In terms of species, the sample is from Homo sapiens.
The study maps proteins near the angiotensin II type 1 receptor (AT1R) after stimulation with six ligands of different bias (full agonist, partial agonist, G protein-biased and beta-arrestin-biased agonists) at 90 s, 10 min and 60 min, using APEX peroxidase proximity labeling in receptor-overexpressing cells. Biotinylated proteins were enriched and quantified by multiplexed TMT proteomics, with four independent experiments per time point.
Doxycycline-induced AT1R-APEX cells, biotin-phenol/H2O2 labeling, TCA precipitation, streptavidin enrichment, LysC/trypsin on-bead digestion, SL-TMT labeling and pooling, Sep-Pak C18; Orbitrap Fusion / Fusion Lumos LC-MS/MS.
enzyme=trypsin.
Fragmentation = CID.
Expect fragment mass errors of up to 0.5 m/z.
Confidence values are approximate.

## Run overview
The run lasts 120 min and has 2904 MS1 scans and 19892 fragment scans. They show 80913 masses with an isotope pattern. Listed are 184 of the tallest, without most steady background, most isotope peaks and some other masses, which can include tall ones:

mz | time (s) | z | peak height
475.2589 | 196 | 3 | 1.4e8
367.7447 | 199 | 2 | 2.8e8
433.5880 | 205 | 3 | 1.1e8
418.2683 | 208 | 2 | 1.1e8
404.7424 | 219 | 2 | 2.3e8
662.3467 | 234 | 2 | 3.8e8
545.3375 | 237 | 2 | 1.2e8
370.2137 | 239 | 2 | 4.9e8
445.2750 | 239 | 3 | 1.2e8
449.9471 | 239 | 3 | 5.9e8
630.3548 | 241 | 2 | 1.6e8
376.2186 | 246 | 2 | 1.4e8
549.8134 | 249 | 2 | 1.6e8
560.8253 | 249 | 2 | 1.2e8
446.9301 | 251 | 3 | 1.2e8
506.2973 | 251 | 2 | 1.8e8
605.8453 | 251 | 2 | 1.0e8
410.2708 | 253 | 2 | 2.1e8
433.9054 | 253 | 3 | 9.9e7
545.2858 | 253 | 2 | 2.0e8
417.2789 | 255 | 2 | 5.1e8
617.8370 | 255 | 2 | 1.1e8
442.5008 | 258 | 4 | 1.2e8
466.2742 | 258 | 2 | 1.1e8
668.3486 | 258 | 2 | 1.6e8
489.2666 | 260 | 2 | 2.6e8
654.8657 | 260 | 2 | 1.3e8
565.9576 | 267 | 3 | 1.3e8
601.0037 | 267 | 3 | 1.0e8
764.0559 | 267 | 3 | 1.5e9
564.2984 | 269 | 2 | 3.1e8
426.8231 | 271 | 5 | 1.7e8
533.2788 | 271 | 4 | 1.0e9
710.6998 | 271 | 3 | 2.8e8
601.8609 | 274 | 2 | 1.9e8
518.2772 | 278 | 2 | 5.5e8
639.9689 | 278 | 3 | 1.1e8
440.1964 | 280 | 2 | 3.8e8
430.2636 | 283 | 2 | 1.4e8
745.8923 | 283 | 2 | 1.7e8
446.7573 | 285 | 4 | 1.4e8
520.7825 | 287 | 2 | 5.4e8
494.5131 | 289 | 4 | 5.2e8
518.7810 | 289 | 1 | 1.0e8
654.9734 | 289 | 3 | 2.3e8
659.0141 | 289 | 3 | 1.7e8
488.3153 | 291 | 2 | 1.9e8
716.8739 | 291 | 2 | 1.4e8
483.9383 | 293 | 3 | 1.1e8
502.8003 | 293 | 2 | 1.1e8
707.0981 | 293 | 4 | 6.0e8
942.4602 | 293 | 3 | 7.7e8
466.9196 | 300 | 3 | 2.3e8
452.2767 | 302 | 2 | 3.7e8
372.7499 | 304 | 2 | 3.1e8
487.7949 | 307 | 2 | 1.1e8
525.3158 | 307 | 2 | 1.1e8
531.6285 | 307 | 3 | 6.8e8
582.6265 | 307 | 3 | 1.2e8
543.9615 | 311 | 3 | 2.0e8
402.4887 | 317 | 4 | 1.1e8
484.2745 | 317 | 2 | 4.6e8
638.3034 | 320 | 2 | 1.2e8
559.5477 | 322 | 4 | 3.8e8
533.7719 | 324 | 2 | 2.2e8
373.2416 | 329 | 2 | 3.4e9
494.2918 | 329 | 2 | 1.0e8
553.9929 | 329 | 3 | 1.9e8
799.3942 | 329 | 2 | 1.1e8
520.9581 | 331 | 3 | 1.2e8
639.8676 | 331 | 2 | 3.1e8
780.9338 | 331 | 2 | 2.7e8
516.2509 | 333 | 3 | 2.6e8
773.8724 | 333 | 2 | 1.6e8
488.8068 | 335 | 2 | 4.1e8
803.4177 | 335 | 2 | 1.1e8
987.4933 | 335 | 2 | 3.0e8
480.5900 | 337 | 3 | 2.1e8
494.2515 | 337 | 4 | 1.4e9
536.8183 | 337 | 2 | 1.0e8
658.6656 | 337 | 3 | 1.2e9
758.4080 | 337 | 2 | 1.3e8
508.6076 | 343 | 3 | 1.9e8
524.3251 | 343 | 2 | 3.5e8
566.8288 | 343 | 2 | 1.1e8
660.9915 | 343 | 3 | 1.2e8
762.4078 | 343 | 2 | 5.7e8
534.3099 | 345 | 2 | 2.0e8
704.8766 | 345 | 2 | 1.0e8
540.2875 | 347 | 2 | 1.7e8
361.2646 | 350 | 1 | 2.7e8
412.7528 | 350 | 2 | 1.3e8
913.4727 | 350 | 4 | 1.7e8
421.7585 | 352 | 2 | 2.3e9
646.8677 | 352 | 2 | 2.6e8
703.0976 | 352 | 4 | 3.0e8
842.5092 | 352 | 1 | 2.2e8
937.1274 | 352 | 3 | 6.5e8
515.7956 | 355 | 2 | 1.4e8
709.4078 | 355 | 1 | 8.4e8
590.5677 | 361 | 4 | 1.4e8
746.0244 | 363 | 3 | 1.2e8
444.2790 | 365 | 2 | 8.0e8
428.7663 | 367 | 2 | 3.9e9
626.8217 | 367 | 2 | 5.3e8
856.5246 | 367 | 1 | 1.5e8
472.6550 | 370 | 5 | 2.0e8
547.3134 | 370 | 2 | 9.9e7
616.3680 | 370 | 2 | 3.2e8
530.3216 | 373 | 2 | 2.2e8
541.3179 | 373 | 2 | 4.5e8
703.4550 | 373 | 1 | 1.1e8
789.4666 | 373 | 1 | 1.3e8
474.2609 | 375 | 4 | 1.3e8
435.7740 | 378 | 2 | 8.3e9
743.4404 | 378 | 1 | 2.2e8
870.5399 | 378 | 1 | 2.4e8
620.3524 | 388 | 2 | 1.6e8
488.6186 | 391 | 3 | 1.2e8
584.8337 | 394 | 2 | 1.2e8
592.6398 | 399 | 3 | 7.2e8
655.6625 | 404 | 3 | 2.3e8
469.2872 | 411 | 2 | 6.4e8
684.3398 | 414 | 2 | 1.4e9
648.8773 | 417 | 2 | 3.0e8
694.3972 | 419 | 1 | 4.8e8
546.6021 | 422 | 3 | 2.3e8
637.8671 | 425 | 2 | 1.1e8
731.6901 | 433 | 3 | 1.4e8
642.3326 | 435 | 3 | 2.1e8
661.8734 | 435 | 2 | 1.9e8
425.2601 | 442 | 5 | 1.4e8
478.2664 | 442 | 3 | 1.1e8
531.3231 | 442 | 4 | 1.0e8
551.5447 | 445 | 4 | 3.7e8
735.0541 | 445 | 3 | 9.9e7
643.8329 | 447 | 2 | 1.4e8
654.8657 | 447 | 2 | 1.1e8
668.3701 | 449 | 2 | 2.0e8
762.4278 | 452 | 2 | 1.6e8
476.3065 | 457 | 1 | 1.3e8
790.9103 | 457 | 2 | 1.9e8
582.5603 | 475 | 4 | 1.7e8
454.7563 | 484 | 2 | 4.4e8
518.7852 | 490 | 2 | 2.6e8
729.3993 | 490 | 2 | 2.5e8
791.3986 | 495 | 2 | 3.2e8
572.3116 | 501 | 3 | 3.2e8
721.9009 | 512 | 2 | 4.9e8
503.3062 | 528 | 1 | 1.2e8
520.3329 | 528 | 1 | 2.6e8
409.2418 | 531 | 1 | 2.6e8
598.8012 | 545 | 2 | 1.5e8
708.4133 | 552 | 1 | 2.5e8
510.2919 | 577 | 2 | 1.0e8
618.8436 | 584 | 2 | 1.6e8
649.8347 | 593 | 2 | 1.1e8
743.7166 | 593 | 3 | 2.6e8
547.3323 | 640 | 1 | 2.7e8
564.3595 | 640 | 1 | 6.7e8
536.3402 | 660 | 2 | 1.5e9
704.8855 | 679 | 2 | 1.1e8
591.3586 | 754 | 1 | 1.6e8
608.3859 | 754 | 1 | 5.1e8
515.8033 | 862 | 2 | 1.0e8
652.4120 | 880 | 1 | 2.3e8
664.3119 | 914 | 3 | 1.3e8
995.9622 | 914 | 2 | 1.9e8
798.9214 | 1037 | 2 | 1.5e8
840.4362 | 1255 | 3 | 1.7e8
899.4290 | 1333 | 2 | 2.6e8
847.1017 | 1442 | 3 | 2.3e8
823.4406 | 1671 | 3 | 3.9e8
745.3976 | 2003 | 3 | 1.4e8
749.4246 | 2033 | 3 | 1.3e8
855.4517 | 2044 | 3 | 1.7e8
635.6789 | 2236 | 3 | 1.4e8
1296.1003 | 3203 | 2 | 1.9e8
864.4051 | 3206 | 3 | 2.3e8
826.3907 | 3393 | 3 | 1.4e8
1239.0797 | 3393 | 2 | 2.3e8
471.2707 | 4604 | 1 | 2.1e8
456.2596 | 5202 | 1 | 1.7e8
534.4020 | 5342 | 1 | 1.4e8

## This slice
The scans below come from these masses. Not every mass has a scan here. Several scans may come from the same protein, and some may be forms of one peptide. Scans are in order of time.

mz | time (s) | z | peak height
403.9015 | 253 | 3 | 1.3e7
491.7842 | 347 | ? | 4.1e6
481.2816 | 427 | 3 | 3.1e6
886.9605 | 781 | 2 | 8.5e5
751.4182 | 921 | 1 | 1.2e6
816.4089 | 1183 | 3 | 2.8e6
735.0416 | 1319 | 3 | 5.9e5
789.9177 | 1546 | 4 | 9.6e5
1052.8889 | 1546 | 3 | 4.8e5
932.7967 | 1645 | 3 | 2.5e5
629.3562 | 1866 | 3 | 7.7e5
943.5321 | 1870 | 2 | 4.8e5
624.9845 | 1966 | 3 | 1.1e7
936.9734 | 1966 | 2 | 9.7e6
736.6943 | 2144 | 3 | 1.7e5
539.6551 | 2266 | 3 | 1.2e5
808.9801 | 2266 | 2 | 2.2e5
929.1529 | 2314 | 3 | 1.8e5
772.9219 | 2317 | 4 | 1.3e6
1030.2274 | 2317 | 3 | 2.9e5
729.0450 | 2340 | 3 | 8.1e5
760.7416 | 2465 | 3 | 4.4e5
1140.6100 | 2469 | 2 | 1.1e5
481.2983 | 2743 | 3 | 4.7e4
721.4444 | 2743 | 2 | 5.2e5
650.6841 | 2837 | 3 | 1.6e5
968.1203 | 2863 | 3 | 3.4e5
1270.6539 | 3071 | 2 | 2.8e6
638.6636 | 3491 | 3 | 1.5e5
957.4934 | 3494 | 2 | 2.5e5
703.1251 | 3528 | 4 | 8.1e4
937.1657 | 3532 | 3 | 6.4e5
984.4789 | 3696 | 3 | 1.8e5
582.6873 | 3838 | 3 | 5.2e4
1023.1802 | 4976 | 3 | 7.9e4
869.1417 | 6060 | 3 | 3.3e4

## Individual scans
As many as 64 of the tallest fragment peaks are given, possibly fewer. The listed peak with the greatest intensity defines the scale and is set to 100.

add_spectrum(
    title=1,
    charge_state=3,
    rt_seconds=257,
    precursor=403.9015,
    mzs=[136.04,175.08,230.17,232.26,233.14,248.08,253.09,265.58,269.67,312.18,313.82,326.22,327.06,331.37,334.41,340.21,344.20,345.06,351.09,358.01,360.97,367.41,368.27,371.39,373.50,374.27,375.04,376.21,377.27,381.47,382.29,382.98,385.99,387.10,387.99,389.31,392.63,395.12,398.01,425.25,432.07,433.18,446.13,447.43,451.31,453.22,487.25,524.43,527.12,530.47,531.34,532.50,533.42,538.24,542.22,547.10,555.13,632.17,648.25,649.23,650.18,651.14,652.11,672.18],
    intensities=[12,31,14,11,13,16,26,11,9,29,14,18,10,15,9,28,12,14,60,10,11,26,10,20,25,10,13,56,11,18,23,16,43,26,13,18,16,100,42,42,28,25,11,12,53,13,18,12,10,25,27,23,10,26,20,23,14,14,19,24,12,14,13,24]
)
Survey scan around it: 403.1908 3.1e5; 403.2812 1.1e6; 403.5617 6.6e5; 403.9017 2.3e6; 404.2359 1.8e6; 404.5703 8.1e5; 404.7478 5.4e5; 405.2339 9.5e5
Plausible peptides:
* [TMT6plex]-EQGQLLHR [90%]
Protein: Rho guanine nucleotide exchange factor 40 (ARHGEF40, Q8TER5)
Peak assignments:
- y1, 175.08
- y4 2+, 269.67
- y2, 312.18
- p-H2O 3+, 398.01
- y3, 425.25
- b2, 487.25
- y4, 538.24

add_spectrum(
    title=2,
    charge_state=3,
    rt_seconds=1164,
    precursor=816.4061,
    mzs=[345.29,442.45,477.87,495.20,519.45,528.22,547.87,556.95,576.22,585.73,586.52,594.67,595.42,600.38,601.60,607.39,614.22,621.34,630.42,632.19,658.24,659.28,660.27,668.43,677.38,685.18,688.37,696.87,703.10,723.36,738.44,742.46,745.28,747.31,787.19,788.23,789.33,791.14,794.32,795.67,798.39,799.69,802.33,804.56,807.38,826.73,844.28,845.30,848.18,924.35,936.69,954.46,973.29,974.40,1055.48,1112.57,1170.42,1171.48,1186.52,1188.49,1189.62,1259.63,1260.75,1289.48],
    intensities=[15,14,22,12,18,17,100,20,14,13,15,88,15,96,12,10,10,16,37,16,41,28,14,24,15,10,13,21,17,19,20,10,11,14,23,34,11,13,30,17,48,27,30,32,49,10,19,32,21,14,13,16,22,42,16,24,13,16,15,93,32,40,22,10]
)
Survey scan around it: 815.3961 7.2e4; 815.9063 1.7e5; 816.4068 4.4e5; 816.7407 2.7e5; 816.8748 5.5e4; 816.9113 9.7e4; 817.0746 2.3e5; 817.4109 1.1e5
Plausible peptides:
* [TMT6plex]-GSLIPEGATGFPDQGNTGENTR [99%]
Protein: Dedicator of cytokinesis protein 11 (DOCK11, Q5JSL3)
Peak assignments:
- y5, 576.22
- y11 2+, 594.67
- b4, 600.38
- b11-H2O 2+, 621.34
- b11 2+, 630.42
- y12 2+, 668.43
- y6, 677.38
- y13 2+, 696.87
- y14-H2O 2+, 738.44
- y14 2+, 747.31
- y18 2+, 924.35
- b17 2+, 936.69
- b8, 954.46
- b9, 1055.48
- b10, 1112.57
- y11-NH3, 1171.48
- y11, 1188.49
- y11 M+1, 1189.62
- b11, 1259.63
- b11 M+1, 1260.75

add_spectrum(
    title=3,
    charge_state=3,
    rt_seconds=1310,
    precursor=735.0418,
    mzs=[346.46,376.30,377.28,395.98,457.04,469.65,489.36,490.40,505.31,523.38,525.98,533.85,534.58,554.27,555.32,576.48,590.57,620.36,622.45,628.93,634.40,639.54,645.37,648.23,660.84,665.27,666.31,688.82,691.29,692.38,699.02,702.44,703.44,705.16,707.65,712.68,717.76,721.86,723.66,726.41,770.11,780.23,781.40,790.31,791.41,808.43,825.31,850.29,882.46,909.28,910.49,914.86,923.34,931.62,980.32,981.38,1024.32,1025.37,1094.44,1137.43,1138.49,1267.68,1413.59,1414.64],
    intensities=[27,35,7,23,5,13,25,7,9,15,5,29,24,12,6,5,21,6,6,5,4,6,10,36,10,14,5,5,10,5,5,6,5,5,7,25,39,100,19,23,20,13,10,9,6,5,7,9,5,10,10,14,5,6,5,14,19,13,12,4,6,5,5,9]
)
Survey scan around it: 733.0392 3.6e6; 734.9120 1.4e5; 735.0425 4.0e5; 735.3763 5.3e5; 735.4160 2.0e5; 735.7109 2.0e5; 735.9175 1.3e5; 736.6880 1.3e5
Plausible peptides:
* [TMT6plex]-IPNHVFEIDEDC[Carbamidomethyl]EK[TMT6plex] [99%]
Protein: Dedicator of cytokinesis protein 11 (DOCK11, Q5JSL3)
Peak assignments:
- b4 2+, 346.46
- y1, 376.30
- y1 M+1, 377.28
- b5 2+, 395.98
- b6 2+, 469.65
- y2, 505.31
- b7 2+, 533.85
- b3, 554.27
- b3 M+1, 555.32
- b8 2+, 590.57
- b9 2+, 648.23
- y3, 665.27
- y3 M+1, 666.31
- b4, 691.29
- b4 M+1, 692.38
- b10 2+, 712.68
- b11 2+, 770.11
- y4, 780.23
- b5, 790.31
- y11 2+, 825.31
- b12 2+, 850.29
- y12 2+, 882.46
- y5, 909.28
- b13 2+, 914.86
- y6, 1024.32
- y6 M+1, 1025.37
- y7, 1137.43
- y9, 1413.59

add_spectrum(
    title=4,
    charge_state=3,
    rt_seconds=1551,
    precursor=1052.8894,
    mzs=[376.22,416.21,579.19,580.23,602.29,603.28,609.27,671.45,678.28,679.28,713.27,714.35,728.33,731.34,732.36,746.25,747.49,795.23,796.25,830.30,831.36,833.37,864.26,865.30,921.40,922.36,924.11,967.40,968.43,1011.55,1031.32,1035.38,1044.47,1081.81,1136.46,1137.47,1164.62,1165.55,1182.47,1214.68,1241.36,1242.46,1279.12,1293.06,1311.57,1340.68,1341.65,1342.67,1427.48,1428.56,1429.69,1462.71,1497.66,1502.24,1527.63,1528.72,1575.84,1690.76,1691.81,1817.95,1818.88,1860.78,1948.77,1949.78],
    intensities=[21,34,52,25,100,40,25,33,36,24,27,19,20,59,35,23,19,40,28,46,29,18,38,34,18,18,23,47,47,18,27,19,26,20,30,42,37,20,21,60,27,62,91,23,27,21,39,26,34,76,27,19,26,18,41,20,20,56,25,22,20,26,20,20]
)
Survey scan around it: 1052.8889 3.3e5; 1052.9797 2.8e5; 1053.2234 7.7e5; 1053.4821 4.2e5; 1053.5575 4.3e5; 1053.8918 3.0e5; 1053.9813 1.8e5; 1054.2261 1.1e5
Plausible peptides:
* [TMT6plex]-SASVTASSESPVEIQNPYLHVEPEK[TMT6plex] [99%]
Protein: Apoptosis-stimulating of p53 protein 2 (TP53BP2, Q13625)
Peak assignments:
- y1, 376.22
- y3, 602.29
- y3 M+1, 603.28
- y13 3+, 609.27
- y4-H2O, 713.27
- b6-H2O, 728.33
- y4, 731.34
- y4 M+1, 732.36
- b6, 746.25
- y5, 830.30
- y5 M+1, 831.36
- b7, 833.37
- y23 3+, 924.11
- y6, 967.40
- b10, 1136.46
- y20 2+, 1241.36
- y9, 1340.68
- y22 2+, 1341.65

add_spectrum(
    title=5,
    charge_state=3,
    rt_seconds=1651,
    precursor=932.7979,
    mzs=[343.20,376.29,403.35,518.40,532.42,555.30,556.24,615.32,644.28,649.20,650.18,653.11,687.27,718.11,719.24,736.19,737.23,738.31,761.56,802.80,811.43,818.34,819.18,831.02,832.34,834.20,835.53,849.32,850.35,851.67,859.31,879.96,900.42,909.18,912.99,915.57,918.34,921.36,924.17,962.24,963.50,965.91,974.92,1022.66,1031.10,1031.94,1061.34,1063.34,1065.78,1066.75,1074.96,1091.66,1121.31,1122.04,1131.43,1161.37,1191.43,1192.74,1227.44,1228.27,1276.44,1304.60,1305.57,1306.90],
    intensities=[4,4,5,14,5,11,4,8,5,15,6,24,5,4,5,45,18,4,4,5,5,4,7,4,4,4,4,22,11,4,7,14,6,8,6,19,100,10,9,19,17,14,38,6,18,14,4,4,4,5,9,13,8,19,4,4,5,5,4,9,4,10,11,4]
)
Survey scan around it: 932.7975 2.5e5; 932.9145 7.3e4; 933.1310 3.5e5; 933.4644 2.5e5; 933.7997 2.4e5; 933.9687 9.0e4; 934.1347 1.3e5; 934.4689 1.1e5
Plausible peptides:
* [TMT6plex]-ELSQM[Oxidation]QTQISETNVILSMDNNR [99%]
Protein: Keratin, type II cytoskeletal 1 (KRT1, P04264) (or a close relative), a common contaminant
Peak assignments:
- y4, 518.40
- y5, 649.20
- y5 M+1, 650.18
- b4, 687.27
- y6-NH3, 719.24
- y6, 736.19
- y6 M+1, 737.23
- b12 2+, 811.43
- y7-NH3, 832.34
- b5, 834.20
- y7, 849.32
- y7 M+1, 850.35
- y16 2+ or b14 2+, 918.34
- y8 or b6, 962.24
- b15 2+, 974.92
- b16 2+, 1031.10
- y9, 1061.34
- b7, 1063.34
- b17 2+, 1074.96
- b8, 1191.43
- y11, 1276.44
- b9, 1304.60

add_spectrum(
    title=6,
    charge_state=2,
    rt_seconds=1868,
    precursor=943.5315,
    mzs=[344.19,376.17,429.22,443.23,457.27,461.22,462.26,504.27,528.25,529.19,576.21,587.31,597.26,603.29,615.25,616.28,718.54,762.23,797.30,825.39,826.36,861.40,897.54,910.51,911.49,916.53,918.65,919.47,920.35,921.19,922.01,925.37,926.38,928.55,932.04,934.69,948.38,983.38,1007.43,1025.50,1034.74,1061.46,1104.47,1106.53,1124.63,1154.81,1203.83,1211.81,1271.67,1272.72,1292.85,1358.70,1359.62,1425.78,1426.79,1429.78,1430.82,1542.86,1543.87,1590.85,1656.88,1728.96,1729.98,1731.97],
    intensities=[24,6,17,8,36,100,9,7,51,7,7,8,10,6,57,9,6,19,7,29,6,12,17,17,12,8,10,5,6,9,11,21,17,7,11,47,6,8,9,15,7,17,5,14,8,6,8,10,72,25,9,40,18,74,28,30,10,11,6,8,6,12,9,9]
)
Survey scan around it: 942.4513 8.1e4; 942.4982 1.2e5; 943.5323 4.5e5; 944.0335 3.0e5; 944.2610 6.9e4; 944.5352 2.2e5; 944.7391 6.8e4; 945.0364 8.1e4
Plausible peptides:
* [TMT6plex]-NLASPLLSVSVDGTQR [99%]
Protein: Propionyl-CoA carboxylase alpha chain, mitochondrial (PCCA, P05165)
Peak assignments:
- b1, 344.19
- a2, 429.22
- y4-H2O, 443.23
- b2, 457.27
- y4, 461.22
- y4 M+1, 462.26
- b3, 528.25
- b3 M+1, 529.19
- y5, 576.21
- a4, 587.31
- b4-H2O, 597.26
- b4, 615.25
- b4 M+1, 616.28
- y7, 762.23
- b6, 825.39
- b6 M+1, 826.36
- y8, 861.40
- a7, 910.51
- p-H2O 2+, 934.69
- y9, 948.38
- b8, 1025.50
- y10, 1061.46
- b9, 1124.63
- b10, 1211.81
- y12, 1271.67
- y12 M+1, 1272.72
- y13, 1358.70
- y13 M+1, 1359.62
- b12, 1425.78
- b12 M+1, 1426.79
- y14, 1429.78
- y14 M+1, 1430.82
- y15, 1542.86
- y15 M+1, 1543.87

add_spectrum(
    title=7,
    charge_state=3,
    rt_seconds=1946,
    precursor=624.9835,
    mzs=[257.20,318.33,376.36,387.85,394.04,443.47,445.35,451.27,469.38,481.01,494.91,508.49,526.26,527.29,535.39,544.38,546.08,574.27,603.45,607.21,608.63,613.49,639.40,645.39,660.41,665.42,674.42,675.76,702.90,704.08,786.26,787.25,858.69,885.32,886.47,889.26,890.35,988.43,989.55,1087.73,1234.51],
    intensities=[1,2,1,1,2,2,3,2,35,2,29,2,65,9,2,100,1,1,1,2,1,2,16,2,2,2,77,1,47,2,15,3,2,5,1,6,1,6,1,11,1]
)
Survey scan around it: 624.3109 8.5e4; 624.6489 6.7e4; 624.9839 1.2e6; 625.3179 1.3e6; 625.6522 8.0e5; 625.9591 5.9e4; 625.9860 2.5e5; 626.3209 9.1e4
Plausible peptides:
* [TMT6plex]-C[Carbamidomethyl]LAAEDVVFIGPDTH [99%]
Protein: Propionyl-CoA carboxylase alpha chain, mitochondrial (PCCA, P05165)
Peak assignments:
- y7 2+, 394.04
- y8 2+, 443.47
- b6 2+, 445.35
- y4, 469.38
- b7 2+, 494.91
- y5, 526.26
- y5 M+1, 527.29
- b8 2+, 544.38
- y6, 639.40
- b10-H2O 2+, 665.42
- b10 2+, 674.42
- b11 2+, 702.90
- y7, 786.26
- y7 M+1, 787.25
- y8, 885.32
- y8 M+1, 886.47
- b6, 889.26
- b6 M+1, 890.35
- b7, 988.43
- b7 M+1, 989.55
- b8, 1087.73

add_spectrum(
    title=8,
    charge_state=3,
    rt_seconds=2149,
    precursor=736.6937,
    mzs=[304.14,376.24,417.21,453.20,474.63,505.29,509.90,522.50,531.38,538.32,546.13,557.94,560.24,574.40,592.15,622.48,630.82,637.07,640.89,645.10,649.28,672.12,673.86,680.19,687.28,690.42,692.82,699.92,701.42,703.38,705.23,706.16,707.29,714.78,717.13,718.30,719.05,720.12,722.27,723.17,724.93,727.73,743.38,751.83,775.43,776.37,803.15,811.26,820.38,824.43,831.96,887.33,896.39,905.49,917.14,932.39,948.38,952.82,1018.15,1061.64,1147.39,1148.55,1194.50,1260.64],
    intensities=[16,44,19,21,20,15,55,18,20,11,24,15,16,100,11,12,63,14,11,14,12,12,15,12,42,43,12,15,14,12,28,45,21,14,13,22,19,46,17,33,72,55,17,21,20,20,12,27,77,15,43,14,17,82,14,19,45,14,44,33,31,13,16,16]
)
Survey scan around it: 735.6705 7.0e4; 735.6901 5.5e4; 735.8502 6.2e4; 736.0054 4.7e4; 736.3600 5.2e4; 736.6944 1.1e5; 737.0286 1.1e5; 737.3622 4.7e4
Plausible peptides:
* [TMT6plex]-MMNVAELELQNC[Carbamidomethyl]ELER [99%]
Protein: Volume-regulated anion channel subunit LRRC8D (LRRC8D, Q7L1W4)
Peak assignments:
- y2, 304.14
- y3, 417.21
- y7 2+, 474.63
- y8 2+, 531.38
- y4, 546.13
- b8 2+, 574.40
- b9 2+, 630.82
- b4-H2O, 687.28
- b4, 705.23
- y5, 706.16
- y5 M+1, 707.29
- y11 2+, 717.13
- b11 2+, 751.83
- y6-NH3, 803.15
- y6, 820.38
- b12 2+, 831.96
- b6-H2O or b13-H2O 2+, 887.33
- b13 2+, 896.39
- b6, 905.49
- y7, 948.38
- b14 2+, 952.82
- b8, 1147.39
- b8 M+1, 1148.55
- b9, 1260.64

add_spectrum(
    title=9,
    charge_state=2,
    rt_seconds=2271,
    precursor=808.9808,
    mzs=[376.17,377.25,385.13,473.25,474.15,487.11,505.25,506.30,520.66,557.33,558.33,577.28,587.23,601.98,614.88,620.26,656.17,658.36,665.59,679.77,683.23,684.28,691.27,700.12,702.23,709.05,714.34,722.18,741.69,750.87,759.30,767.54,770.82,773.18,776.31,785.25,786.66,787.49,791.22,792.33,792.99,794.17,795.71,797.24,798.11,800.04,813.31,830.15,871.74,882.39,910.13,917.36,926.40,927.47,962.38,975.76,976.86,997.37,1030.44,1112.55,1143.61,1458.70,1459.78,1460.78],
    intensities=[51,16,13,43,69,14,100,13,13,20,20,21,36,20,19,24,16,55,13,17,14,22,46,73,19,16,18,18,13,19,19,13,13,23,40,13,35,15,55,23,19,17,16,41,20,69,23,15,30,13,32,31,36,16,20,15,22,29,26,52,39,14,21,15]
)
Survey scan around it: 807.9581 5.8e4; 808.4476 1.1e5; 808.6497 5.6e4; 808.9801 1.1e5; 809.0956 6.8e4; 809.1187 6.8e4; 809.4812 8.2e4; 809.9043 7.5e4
Plausible peptides:
* [TMT6plex]-EDILLLADEK[TMT6plex] [99%]
Protein: G2 and S phase-expressed protein 1 (GTSE1, Q9NYZ3)
Peak assignments:
- y1, 376.17
- y1 M+1, 377.25
- b2, 474.15
- y2, 505.25
- y2 M+1, 506.30
- b3, 587.23
- y3, 620.26
- y4, 691.27
- p-H2O 2+, 800.04
- b5, 813.31
- y6, 917.36
- b6, 926.40
- b6 M+1, 927.47
- b7, 997.37
- y7, 1030.44
- b8, 1112.55
- y8, 1143.61

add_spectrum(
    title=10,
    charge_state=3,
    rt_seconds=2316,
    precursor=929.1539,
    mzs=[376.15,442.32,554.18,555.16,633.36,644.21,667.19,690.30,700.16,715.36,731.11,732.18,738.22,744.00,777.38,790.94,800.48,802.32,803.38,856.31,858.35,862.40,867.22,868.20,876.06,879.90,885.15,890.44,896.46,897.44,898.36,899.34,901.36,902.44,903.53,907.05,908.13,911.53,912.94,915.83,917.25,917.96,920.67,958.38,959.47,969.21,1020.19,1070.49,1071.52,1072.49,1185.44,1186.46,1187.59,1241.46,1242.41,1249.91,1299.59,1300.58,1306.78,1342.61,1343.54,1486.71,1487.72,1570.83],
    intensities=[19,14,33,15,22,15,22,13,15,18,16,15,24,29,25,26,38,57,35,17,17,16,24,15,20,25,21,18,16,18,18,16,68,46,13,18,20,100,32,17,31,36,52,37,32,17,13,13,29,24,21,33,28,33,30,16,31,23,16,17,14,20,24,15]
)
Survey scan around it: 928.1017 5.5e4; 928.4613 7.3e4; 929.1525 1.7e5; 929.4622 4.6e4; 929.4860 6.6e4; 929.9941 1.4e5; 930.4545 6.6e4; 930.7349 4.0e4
Plausible peptides:
* [TMT6plex]-VLSDSAVGIDLGSTGDTTEALHELR [99%]
Protein: Coiled-coil domain-containing protein R3HCC1L (R3HCC1L, Q7Z5L2)
Peak assignments:
- y4, 554.18
- y4 M+1, 555.16
- b4, 644.21
- y5, 667.19
- y13 2+, 715.36
- y6, 738.22
- y14 2+, 744.00
- y15 2+, 800.48
- b6, 802.32
- b6 M+1, 803.38
- y7, 867.22
- y7 M+1, 868.20
- b7, 901.36
- b7 M+1, 902.44
- b8, 958.38
- b9 or y21 2+, 1071.52
- b22 2+, 1185.44
- b10, 1186.46
- b10 M+1, 1187.59
- y11, 1241.46
- y11 M+1, 1242.41
- b23 2+, 1249.91
- b11, 1299.59
- b11 M+1, 1300.58
- y12, 1342.61
- y12 M+1, 1343.54
- y14, 1486.71

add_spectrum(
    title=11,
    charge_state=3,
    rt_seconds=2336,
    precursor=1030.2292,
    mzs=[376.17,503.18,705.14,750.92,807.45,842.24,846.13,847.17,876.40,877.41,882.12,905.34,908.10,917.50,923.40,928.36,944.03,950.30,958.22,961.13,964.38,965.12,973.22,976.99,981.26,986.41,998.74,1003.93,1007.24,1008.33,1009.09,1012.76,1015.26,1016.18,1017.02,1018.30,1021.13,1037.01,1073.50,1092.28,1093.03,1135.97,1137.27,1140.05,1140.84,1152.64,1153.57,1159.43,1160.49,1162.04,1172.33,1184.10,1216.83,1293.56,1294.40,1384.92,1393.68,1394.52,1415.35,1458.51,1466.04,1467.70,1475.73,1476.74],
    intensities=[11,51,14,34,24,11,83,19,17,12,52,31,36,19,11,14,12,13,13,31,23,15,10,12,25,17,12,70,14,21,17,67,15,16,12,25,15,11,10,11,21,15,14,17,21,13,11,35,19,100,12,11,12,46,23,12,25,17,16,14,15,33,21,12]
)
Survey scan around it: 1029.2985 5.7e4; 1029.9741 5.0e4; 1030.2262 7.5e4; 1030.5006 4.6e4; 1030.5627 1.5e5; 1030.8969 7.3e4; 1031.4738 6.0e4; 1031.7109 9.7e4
Plausible peptides:
* SEIDNVK[TMT6plex]K[TMT6plex]QISNLQQSISDAEQR [85%]
Protein: Keratin, type II cytoskeletal 1 (KRT1, P04264) (or a close relative), a common contaminant
Peak assignments:
- y4, 503.18
- y6, 705.14
- b9 2+, 750.92
- b10 2+, 807.45
- y19 3+, 882.12
- y8, 905.34
- b12 2+, 908.10
- b15 2+, 1093.03
- b16 2+, 1135.97
- b19 2+, 1293.56
- b21-H2O 2+, 1384.92
- b21 2+, 1393.68
- y13, 1475.73
- y13 M+1, 1476.74

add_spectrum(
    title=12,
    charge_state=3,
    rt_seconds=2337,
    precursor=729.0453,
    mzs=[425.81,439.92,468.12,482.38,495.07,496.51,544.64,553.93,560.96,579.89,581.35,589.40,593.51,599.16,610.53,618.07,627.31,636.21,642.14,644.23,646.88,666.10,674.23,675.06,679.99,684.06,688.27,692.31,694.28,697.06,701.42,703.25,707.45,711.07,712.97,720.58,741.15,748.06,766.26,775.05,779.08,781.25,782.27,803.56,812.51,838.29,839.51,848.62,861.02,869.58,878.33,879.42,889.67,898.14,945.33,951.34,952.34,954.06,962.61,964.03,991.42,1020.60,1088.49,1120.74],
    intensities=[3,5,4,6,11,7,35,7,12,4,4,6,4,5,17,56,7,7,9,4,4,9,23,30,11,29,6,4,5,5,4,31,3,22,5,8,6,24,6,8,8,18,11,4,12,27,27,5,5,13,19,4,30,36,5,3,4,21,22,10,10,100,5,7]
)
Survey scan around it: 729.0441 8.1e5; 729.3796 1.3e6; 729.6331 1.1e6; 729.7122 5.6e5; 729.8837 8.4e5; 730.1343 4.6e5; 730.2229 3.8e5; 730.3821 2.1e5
Relative to scan 7, the neutral mass is about 312.19 Da heavier. The peaks in common include scan 7's b10 2+ and b11 2+. Moved by the same mass: that scan's y4 to 781.25 (y7 here), y5 to 838.29 (y8 here), y6 to 951.34 (y9 here).
Plausible peptides:
* [TMT6plex]-C[Carbamidomethyl]LAAEDVVFIGPDTHAIQ [50%]
Protein: Propionyl-CoA carboxylase alpha chain, mitochondrial (PCCA, P05165), if the peptide is right
Peak assignments:
- y4, 468.12
- b9 2+, 618.07
- b4-H2O, 627.31
- b10 2+, 674.23
- y6, 684.06
- b11 2+, 703.25
- y7, 781.25
- y7 M+1, 782.27
- y8, 838.29
- y17 2+, 898.14
- y9, 951.34

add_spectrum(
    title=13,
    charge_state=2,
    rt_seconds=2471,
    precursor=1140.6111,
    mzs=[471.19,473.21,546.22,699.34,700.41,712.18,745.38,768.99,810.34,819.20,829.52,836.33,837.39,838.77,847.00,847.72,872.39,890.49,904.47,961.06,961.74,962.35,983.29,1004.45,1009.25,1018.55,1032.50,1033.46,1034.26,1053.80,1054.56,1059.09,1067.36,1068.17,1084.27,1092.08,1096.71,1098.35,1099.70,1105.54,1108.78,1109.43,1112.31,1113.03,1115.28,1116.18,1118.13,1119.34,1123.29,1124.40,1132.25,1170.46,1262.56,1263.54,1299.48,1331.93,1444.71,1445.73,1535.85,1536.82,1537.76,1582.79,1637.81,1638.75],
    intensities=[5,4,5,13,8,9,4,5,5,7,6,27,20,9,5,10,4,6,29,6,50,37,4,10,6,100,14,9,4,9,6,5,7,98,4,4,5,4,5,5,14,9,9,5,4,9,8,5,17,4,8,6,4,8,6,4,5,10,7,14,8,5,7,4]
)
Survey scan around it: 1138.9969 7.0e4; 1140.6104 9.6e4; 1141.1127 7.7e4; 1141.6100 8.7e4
Plausible peptides:
* [TMT6plex]-LQVEHPVTEC[Carbamidomethyl]ITGLDLVQ [99%]
Protein: Propionyl-CoA carboxylase alpha chain, mitochondrial (PCCA, P05165)
Peak assignments:
- b2, 471.19
- b4, 699.34
- b4 M+1, 700.41
- y7, 745.38
- b5, 836.33
- b15 2+, 961.74
- a7, 1004.45
- y9, 1018.55
- b7, 1032.50
- b7 M+1, 1033.46
- a8, 1105.54
- b9, 1262.56
- y13, 1444.71
- b11, 1535.85

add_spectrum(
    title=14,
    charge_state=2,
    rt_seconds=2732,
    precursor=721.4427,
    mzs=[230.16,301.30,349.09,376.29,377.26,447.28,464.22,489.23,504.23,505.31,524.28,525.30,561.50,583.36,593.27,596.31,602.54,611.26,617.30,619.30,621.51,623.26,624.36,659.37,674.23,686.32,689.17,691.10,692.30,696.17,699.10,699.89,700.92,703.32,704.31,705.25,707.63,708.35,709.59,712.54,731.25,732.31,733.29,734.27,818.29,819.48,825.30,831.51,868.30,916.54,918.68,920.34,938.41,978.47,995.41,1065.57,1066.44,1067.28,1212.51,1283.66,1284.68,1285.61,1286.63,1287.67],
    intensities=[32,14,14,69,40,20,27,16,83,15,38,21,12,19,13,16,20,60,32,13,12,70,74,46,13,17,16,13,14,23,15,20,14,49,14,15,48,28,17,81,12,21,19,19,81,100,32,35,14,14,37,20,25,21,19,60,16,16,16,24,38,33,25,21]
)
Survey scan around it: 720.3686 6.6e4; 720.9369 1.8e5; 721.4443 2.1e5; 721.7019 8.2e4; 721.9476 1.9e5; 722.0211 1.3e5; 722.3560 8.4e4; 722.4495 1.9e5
Plausible peptides:
* [TMT6plex]-FSFITLGAK[TMT6plex] [99%]
Protein: Signal-induced proliferation-associated 1-like protein 2 (SIPA1L2, Q9P2F8)
Peak assignments:
- a1, 349.09
- y1, 376.29
- y2, 447.28
- b2, 464.22
- y3, 504.23
- y3 M+1, 505.31
- a3, 583.36
- b3-H2O, 593.27
- b3, 611.26
- y4, 617.30
- p-H2O 2+, 712.54
- b5, 825.30
- y6, 831.51
- b6, 938.41
- y7, 978.47
- b7, 995.41
- y8, 1065.57
- y8 M+1, 1066.44

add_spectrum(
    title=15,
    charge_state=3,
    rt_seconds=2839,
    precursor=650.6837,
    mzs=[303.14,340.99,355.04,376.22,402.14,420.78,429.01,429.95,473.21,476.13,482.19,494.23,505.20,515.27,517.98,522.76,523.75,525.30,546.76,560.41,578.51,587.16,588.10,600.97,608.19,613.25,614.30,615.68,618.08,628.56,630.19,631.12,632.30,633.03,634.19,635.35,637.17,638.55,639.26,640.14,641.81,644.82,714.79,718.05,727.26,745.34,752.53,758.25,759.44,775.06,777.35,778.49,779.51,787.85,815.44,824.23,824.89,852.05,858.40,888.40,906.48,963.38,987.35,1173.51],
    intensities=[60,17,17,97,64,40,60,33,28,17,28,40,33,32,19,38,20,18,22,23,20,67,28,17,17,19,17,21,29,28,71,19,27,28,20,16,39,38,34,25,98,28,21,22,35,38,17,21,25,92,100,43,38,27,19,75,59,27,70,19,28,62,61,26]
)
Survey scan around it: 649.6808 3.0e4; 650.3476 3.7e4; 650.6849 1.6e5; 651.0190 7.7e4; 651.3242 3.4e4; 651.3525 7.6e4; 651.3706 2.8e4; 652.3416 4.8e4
Plausible peptides:
* [TMT6plex]-LLDSSLEGEFDLVQR [99%]
Protein: Apoptosis-stimulating of p53 protein 2 (TP53BP2, Q13625)
Peak assignments:
- y2, 303.14
- y3, 402.14
- y8 2+, 482.19
- b7 2+, 494.23
- y4, 515.27
- b8 2+, 522.76
- y9 2+, 546.76
- b9 2+, 587.16
- y5-NH3, 613.25
- y5, 630.19
- y5 M+1, 631.12
- p-H2O 3+, 644.82
- b5, 745.34
- b12 2+, 775.06
- y6, 777.35
- y6 M+1, 778.49
- b13-H2O 2+, 815.44
- b13 2+, 824.23
- b6, 858.40
- b14 2+ or y7-H2O, 888.40
- y7, 906.48
- y8, 963.38
- b9, 1173.51

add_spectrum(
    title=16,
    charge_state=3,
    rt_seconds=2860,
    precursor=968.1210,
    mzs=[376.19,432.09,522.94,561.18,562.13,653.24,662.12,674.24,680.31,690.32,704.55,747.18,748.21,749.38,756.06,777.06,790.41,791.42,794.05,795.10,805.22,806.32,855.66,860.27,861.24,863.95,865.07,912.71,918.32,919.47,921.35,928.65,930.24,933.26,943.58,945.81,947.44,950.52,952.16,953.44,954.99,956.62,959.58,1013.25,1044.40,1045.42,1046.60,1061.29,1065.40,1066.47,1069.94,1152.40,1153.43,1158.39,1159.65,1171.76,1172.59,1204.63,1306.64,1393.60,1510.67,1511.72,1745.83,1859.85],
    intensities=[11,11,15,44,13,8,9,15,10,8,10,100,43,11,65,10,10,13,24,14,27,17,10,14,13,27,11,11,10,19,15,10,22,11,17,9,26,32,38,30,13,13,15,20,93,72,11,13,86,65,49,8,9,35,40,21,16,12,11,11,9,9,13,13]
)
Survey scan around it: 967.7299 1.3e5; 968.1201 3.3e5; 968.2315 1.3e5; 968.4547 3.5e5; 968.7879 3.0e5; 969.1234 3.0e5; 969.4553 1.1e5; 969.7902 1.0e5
Plausible peptides:
* [TMT6plex]-TEDVMFISDNESFNPSLWEEQR [99%]
Protein: Erbin (ERBIN, Q96RT1)
Peak assignments:
- y3, 432.09
- y4, 561.18
- y4 M+1, 562.13
- y10 2+, 653.24
- b4, 674.24
- y5, 747.18
- y5 M+1, 748.21
- b11 2+, 756.06
- b12-H2O 2+, 790.41
- b5, 805.22
- b5 M+1, 806.32
- y6, 860.27
- b13-H2O 2+, 863.95
- y15 2+, 919.47
- b14 2+ or y7-NH3, 930.24
- y7, 947.44
- y8, 1044.40
- y8 M+1, 1045.42
- b7, 1065.40
- b7 M+1, 1066.47
- b8, 1152.40
- y9, 1158.39
- b18 2+, 1171.76
- b11, 1510.67
- b11 M+1, 1511.72

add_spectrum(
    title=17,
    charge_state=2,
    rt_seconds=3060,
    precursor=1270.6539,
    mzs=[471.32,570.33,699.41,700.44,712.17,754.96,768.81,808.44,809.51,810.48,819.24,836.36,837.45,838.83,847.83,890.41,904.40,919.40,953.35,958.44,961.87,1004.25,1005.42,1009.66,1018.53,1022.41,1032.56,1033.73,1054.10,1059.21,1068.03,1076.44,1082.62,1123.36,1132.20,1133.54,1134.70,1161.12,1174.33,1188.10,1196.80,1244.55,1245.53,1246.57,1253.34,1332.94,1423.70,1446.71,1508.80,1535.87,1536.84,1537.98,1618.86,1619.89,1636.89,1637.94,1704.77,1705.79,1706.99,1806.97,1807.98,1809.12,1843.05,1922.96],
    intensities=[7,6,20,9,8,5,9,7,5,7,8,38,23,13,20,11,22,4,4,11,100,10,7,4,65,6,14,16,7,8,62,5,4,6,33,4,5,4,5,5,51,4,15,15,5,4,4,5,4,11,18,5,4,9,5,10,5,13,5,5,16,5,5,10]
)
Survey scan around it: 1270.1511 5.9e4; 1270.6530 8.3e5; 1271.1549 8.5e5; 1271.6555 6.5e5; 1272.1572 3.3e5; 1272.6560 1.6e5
Compared with scan 13, this peptide measures about 260.09 Da heavier. The peaks in common include scan 13's b2, b4, b5, b7, b11 and b15 2+. Moved by the same mass: that scan's y13 to 1704.77 (y15 here).
Plausible peptides:
* [TMT6plex]-LQVEHPVTEC[Carbamidomethyl]ITGLDLVQEM [99%]
Protein: Propionyl-CoA carboxylase alpha chain, mitochondrial (PCCA, P05165)
Peak assignments:
- b2, 471.32
- b3, 570.33
- b4, 699.41
- b4 M+1, 700.44
- a5, 808.44
- b5-NH3 or b12 2+, 819.24
- b5, 836.36
- b5 M+1, 837.45
- y8, 904.40
- b15 2+, 961.87
- b16 2+, 1018.53
- b7, 1032.56
- b17 2+, 1068.03
- b8, 1133.54
- b9-H2O, 1244.55
- b9-NH3, 1245.53
- b9-NH3 M+1, 1246.57
- y13, 1508.80
- b11, 1535.87
- b12-H2O, 1618.86
- b12-NH3, 1619.89
- b12, 1636.89
- y15, 1704.77
- b14, 1806.97

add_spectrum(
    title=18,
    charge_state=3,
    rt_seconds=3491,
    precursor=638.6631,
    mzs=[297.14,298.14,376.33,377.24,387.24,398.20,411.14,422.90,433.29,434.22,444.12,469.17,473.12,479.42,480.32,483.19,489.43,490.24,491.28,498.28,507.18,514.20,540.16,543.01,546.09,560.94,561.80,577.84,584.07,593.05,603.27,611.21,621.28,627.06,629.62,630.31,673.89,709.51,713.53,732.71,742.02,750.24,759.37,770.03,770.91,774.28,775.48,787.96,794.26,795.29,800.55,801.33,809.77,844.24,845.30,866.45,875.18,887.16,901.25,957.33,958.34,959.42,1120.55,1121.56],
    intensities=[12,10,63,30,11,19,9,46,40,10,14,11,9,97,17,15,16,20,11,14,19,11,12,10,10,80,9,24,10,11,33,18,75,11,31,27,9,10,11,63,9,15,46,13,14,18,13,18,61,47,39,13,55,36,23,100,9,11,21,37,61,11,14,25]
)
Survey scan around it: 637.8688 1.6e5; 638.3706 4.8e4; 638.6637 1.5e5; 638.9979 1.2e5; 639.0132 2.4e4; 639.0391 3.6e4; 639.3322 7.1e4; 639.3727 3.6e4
Plausible peptides:
* [TMT6plex]-DVVTEAIYPEAVTMF [85%]
Protein: Serine/threonine-protein phosphatase 2A 56 kDa regulatory subunit delta isoform (PPP2R5D, Q14738)
Peak assignments:
- y2, 297.14
- y3, 398.20
- b2, 444.12
- b7 2+, 479.42
- b3, 543.01
- b8 2+, 560.94
- b10 2+, 673.89
- b11 2+, 709.51
- b12 2+, 759.37
- y7, 794.26
- b13-H2O 2+, 800.55
- b13 2+, 809.77
- b6, 844.24
- b6 M+1, 845.30
- b14 2+, 875.18
- y8 or b7, 957.33
- b8, 1120.55

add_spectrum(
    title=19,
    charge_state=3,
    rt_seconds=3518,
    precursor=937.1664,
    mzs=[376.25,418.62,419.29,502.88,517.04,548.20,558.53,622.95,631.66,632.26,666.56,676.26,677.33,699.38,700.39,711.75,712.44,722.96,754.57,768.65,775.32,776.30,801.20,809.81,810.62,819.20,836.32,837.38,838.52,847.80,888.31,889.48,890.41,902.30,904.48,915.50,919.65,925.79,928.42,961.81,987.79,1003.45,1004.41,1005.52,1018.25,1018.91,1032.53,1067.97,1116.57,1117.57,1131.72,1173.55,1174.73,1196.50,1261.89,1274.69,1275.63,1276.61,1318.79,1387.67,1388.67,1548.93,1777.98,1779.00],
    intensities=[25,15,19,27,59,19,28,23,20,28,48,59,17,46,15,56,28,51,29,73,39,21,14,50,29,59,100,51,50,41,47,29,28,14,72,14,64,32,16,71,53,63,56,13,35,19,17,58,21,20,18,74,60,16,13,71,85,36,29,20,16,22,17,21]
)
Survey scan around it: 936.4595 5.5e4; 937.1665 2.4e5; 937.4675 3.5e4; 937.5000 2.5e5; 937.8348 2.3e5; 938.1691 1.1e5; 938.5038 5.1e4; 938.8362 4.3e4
Relative to scan 17, the neutral mass is about 269.18 Da heavier. The peaks in common include scan 17's b4, b5, b7, b15 2+, b16 2+ and b17 2+. Moved by the same mass: scan 17's y8 to 1173.55 (y10 here).
Plausible peptides:
* [TMT6plex]-LQVEHPVTEC[Carbamidomethyl]ITGLDLVQEMIR [99%]
Protein: Propionyl-CoA carboxylase alpha chain, mitochondrial (PCCA, P05165)
Peak assignments:
- b5 2+, 418.62
- b7 2+, 517.04
- y4, 548.20
- b9 2+, 632.26
- y5, 676.26
- y5 M+1, 677.33
- b4, 699.38
- b4 M+1, 700.39
- b10 2+, 711.75
- b11 2+, 768.65
- y6, 775.32
- y6 M+1, 776.30
- b12 2+, 819.20
- b5, 836.32
- b5 M+1, 837.38
- b13 2+, 847.80
- y7, 888.31
- b14 2+, 904.48
- b6-H2O, 915.50
- b15 2+, 961.81
- y17 2+, 987.79
- y8, 1003.45
- b16 2+, 1018.25
- b7, 1032.53
- b17 2+, 1067.97
- y9, 1116.57
- b18 2+, 1131.72
- y10, 1173.55
- y10 M+1, 1174.73
- b19 2+, 1196.50
- b20 2+, 1261.89
- y11, 1274.69
- y12, 1387.67
- y12 M+1, 1388.67

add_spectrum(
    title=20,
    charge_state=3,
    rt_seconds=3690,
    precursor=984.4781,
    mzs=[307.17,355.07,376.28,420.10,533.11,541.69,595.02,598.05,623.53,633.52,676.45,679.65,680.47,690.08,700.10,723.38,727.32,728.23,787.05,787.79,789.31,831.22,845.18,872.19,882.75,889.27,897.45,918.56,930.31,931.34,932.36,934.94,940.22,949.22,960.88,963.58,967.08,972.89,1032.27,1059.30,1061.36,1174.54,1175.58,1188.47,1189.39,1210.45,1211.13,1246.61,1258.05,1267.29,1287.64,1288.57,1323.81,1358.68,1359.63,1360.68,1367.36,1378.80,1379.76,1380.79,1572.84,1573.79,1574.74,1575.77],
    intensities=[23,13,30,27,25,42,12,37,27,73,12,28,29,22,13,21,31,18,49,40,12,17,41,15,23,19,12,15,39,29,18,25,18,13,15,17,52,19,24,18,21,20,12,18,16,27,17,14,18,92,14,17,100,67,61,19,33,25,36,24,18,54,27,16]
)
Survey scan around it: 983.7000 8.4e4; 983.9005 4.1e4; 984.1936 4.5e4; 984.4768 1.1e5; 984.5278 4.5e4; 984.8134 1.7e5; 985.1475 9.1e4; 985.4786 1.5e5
Plausible peptides:
* [TMT6plex]-NNIEMVEEGISTC[Carbamidomethyl]ENLQDLLLSSN [90%]
Protein: Erbin (ERBIN, Q96RT1)
Peak assignments:
- y3, 307.17
- y4, 420.10
- y5, 533.11
- b5, 831.22
- y8, 889.27
- b14 2+, 918.56
- b6, 930.31
- b6 M+1, 931.34
- b16 2+, 1032.27
- b7, 1059.30
- b8, 1188.47
- b8 M+1, 1189.39
- b19 2+, 1210.45
- b10, 1358.68
- b10 M+1, 1359.63

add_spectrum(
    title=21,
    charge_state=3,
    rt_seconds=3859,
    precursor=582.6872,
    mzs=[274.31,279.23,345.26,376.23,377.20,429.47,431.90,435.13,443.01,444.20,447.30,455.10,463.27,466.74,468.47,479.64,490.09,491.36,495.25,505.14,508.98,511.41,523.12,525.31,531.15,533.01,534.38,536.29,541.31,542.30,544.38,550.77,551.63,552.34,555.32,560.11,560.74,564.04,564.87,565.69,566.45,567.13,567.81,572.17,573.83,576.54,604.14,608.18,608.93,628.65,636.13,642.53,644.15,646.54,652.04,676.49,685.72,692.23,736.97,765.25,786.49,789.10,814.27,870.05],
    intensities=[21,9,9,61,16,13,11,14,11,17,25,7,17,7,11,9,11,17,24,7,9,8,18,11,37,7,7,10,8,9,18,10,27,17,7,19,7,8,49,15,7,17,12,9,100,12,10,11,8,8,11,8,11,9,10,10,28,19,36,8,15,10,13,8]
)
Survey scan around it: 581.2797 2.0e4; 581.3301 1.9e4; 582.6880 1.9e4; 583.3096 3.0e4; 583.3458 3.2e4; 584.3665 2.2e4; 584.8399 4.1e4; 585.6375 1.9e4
Plausible peptides:
* [TMT6plex]-TAAFQALGLLSVAVR [90%]
Protein: Serine/threonine-protein kinase mTOR (MTOR, P42345)
Peak assignments:
- y3, 345.26
- y4, 444.20
- b7 2+, 466.74
- b8 2+, 495.25
- y5, 531.15
- b9 2+, 551.63
- y11 2+, 564.04
- b10 2+, 608.18
- y6, 644.15
- b11 2+, 652.04
- b13 2+, 736.97
- b14 2+, 786.49
- y8, 814.27

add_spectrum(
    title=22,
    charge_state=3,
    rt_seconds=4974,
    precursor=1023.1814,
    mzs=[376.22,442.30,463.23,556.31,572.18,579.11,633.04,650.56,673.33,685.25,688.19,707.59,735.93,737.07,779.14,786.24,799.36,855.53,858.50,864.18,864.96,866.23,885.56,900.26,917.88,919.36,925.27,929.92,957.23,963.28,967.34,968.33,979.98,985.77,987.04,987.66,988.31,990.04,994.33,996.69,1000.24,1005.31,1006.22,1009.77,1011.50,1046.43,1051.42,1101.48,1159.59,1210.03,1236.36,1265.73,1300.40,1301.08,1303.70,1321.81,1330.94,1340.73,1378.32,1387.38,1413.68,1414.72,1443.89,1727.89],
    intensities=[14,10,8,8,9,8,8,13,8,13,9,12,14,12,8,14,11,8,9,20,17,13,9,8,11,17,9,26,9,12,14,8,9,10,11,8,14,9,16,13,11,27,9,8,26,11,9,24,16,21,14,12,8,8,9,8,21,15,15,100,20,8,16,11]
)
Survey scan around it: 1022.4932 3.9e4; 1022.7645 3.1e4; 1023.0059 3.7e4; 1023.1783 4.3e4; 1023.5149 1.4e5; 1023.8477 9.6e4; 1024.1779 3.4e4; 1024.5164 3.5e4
Plausible peptides:
* [TMT6plex]-VINVDDDGNELGSGIMELTDTELILY [90%]
Protein: Fibroblast growth factor receptor substrate 2 (FRS2, Q8WU20)
Peak assignments:
- b2, 442.30
- b3, 556.31
- y5, 650.56
- b15-H2O 2+, 855.53
- y7, 866.23
- b6, 885.56
- b16 2+, 929.92
- y8, 967.34
- y8 M+1, 968.33
- b17-H2O 2+, 985.77
- b18 2+, 1051.42
- b19 2+, 1101.48
- b10, 1300.40
- b23-H2O 2+, 1321.81
- b23 2+, 1330.94
- y11, 1340.73
- b24-H2O 2+, 1378.32
- b24 2+, 1387.38
- b11, 1413.68
- b11 M+1, 1414.72
- b25 2+, 1443.89
- b15, 1727.89

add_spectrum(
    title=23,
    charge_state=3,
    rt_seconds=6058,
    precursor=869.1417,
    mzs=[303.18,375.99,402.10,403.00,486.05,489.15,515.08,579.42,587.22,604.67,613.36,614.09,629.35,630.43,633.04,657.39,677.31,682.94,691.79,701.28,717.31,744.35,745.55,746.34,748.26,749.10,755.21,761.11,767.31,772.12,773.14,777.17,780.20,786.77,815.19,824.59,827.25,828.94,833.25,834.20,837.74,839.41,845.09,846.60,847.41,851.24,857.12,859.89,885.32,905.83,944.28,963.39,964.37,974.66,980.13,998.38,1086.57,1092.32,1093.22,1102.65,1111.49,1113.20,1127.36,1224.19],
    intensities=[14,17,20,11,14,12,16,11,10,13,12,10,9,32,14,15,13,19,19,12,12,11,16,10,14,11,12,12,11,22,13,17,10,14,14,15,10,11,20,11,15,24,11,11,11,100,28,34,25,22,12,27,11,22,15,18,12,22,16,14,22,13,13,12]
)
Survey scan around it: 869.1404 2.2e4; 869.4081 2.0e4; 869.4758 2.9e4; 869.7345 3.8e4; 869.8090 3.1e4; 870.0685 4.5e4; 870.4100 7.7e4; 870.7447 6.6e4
Against scan 15, the neutral mass is about 655.37 Da heavier. The peaks in common include that scan's y2, y3, y4, y5, y6 and y8. Moved by the same mass, divided by the ion's charge: that scan's b12 2+ to 1102.65 (b18 2+ here).
Plausible peptides:
* [TMT6plex]-FNPLALLLDSSLEGEFDLVQR [99%]
Protein: Apoptosis-stimulating of p53 protein 2 (TP53BP2, Q13625)
Peak assignments:
- y2, 303.18
- y3, 402.10
- y4, 515.08
- y5, 630.43
- b10 2+, 657.39
- b4, 701.28
- b12-H2O 2+ or y13 2+, 748.26
- b5-NH3, 755.21
- b5, 772.12
- b5 M+1, 773.14
- y6, 777.17
- b6, 885.32
- y8, 963.39
- y8 M+1, 964.37
- b7, 998.38
- y9, 1092.32
- y9 M+1, 1093.22
- b18 2+, 1102.65
- b8, 1111.49

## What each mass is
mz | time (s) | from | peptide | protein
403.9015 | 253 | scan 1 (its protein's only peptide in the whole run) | [TMT6plex]-EQGQLLHR | ARHGEF40 (rests on one peptide)
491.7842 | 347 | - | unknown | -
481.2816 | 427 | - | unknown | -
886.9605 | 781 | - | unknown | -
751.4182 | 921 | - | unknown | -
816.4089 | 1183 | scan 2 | [TMT6plex]-GSLIPEGATGFPDQGNTGENTR | DOCK11
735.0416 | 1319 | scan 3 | [TMT6plex]-IPNHVFEIDEDC[Carbamidomethyl]EK[TMT6plex] | DOCK11
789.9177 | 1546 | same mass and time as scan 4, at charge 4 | [TMT6plex]-SASVTASSESPVEIQNPYLHVEPEK[TMT6plex] | TP53BP2
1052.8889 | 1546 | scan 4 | [TMT6plex]-SASVTASSESPVEIQNPYLHVEPEK[TMT6plex] | TP53BP2
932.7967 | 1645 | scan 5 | [TMT6plex]-ELSQM[Oxidation]QTQISETNVILSMDNNR | KRT1 (or a close relative), a contaminant
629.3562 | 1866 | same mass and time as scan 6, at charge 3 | [TMT6plex]-NLASPLLSVSVDGTQR | PCCA
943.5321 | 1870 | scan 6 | [TMT6plex]-NLASPLLSVSVDGTQR | PCCA
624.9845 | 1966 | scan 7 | [TMT6plex]-C[Carbamidomethyl]LAAEDVVFIGPDTH | PCCA
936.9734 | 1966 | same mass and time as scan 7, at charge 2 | [TMT6plex]-C[Carbamidomethyl]LAAEDVVFIGPDTH | PCCA
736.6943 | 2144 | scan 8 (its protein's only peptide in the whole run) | [TMT6plex]-MMNVAELELQNC[Carbamidomethyl]ELER | LRRC8D (rests on one peptide)
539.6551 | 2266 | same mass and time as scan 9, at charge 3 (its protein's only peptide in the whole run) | [TMT6plex]-EDILLLADEK[TMT6plex] | GTSE1 (rests on one peptide)
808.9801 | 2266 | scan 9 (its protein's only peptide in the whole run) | [TMT6plex]-EDILLLADEK[TMT6plex] | GTSE1 (rests on one peptide)
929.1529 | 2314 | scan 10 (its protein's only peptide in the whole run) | [TMT6plex]-VLSDSAVGIDLGSTGDTTEALHELR | R3HCC1L (rests on one peptide)
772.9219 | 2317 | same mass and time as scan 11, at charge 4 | SEIDNVK[TMT6plex]K[TMT6plex]QISNLQQSISDAEQR | KRT1 (or a close relative), a contaminant
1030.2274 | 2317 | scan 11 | SEIDNVK[TMT6plex]K[TMT6plex]QISNLQQSISDAEQR | KRT1 (or a close relative), a contaminant
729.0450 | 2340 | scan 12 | [TMT6plex]-C[Carbamidomethyl]LAAEDVVFIGPDTHAIQ (uncertain) | PCCA, if the peptide is right
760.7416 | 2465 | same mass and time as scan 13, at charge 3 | [TMT6plex]-LQVEHPVTEC[Carbamidomethyl]ITGLDLVQ | PCCA
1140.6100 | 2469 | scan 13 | [TMT6plex]-LQVEHPVTEC[Carbamidomethyl]ITGLDLVQ | PCCA
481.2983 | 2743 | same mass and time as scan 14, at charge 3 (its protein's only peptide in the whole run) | [TMT6plex]-FSFITLGAK[TMT6plex] | SIPA1L2 (rests on one peptide)
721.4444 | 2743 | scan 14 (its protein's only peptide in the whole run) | [TMT6plex]-FSFITLGAK[TMT6plex] | SIPA1L2 (rests on one peptide)
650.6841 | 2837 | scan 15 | [TMT6plex]-LLDSSLEGEFDLVQR | TP53BP2
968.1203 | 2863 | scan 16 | [TMT6plex]-TEDVMFISDNESFNPSLWEEQR | ERBIN
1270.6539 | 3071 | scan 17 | [TMT6plex]-LQVEHPVTEC[Carbamidomethyl]ITGLDLVQEM | PCCA
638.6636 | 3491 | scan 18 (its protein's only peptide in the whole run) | [TMT6plex]-DVVTEAIYPEAVTMF | PPP2R5D (rests on one peptide)
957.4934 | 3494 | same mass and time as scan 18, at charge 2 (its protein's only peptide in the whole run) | [TMT6plex]-DVVTEAIYPEAVTMF | PPP2R5D (rests on one peptide)
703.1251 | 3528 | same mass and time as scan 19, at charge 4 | [TMT6plex]-LQVEHPVTEC[Carbamidomethyl]ITGLDLVQEMIR | PCCA
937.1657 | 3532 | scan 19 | [TMT6plex]-LQVEHPVTEC[Carbamidomethyl]ITGLDLVQEMIR | PCCA
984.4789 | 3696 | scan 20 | [TMT6plex]-NNIEMVEEGISTC[Carbamidomethyl]ENLQDLLLSSN | ERBIN
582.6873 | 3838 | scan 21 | [TMT6plex]-TAAFQALGLLSVAVR | MTOR
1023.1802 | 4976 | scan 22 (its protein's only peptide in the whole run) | [TMT6plex]-VINVDDDGNELGSGIMELTDTELILY | FRS2 (rests on one peptide)
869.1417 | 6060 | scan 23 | [TMT6plex]-FNPLALLLDSSLEGEFDLVQR | TP53BP2

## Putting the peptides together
- Scans 2 and 3: 2 peptides of Dedicator of cytokinesis protein 11 (DOCK11, Q5JSL3). These scans cover residues 139-152 and 1239-1260 of its 2073 residues.
- Scans 4, 15 and 23: 3 peptides of Apoptosis-stimulating of p53 protein 2 (TP53BP2, Q13625). These scans cover residues 774-798 and 924-944 of its 1128 residues.
- Scans 5 and 11: 2 peptides of Keratin, type II cytoskeletal 1 (KRT1, P04264), a common contaminant. These scans cover residues 322-343 and 410-432 of its 644 residues.
- Scans 6, 7, 13, 17 and 19: 5 peptides of Propionyl-CoA carboxylase alpha chain, mitochondrial (PCCA, P05165). These scans cover residues 155-169, 354-375 and 597-612 of its 728 residues. Scan 12 may belong here too.
- Scans 16 and 20: 2 peptides of Erbin (ERBIN, Q96RT1). These scans cover residues 240-263 and 433-454 of its 1412 residues.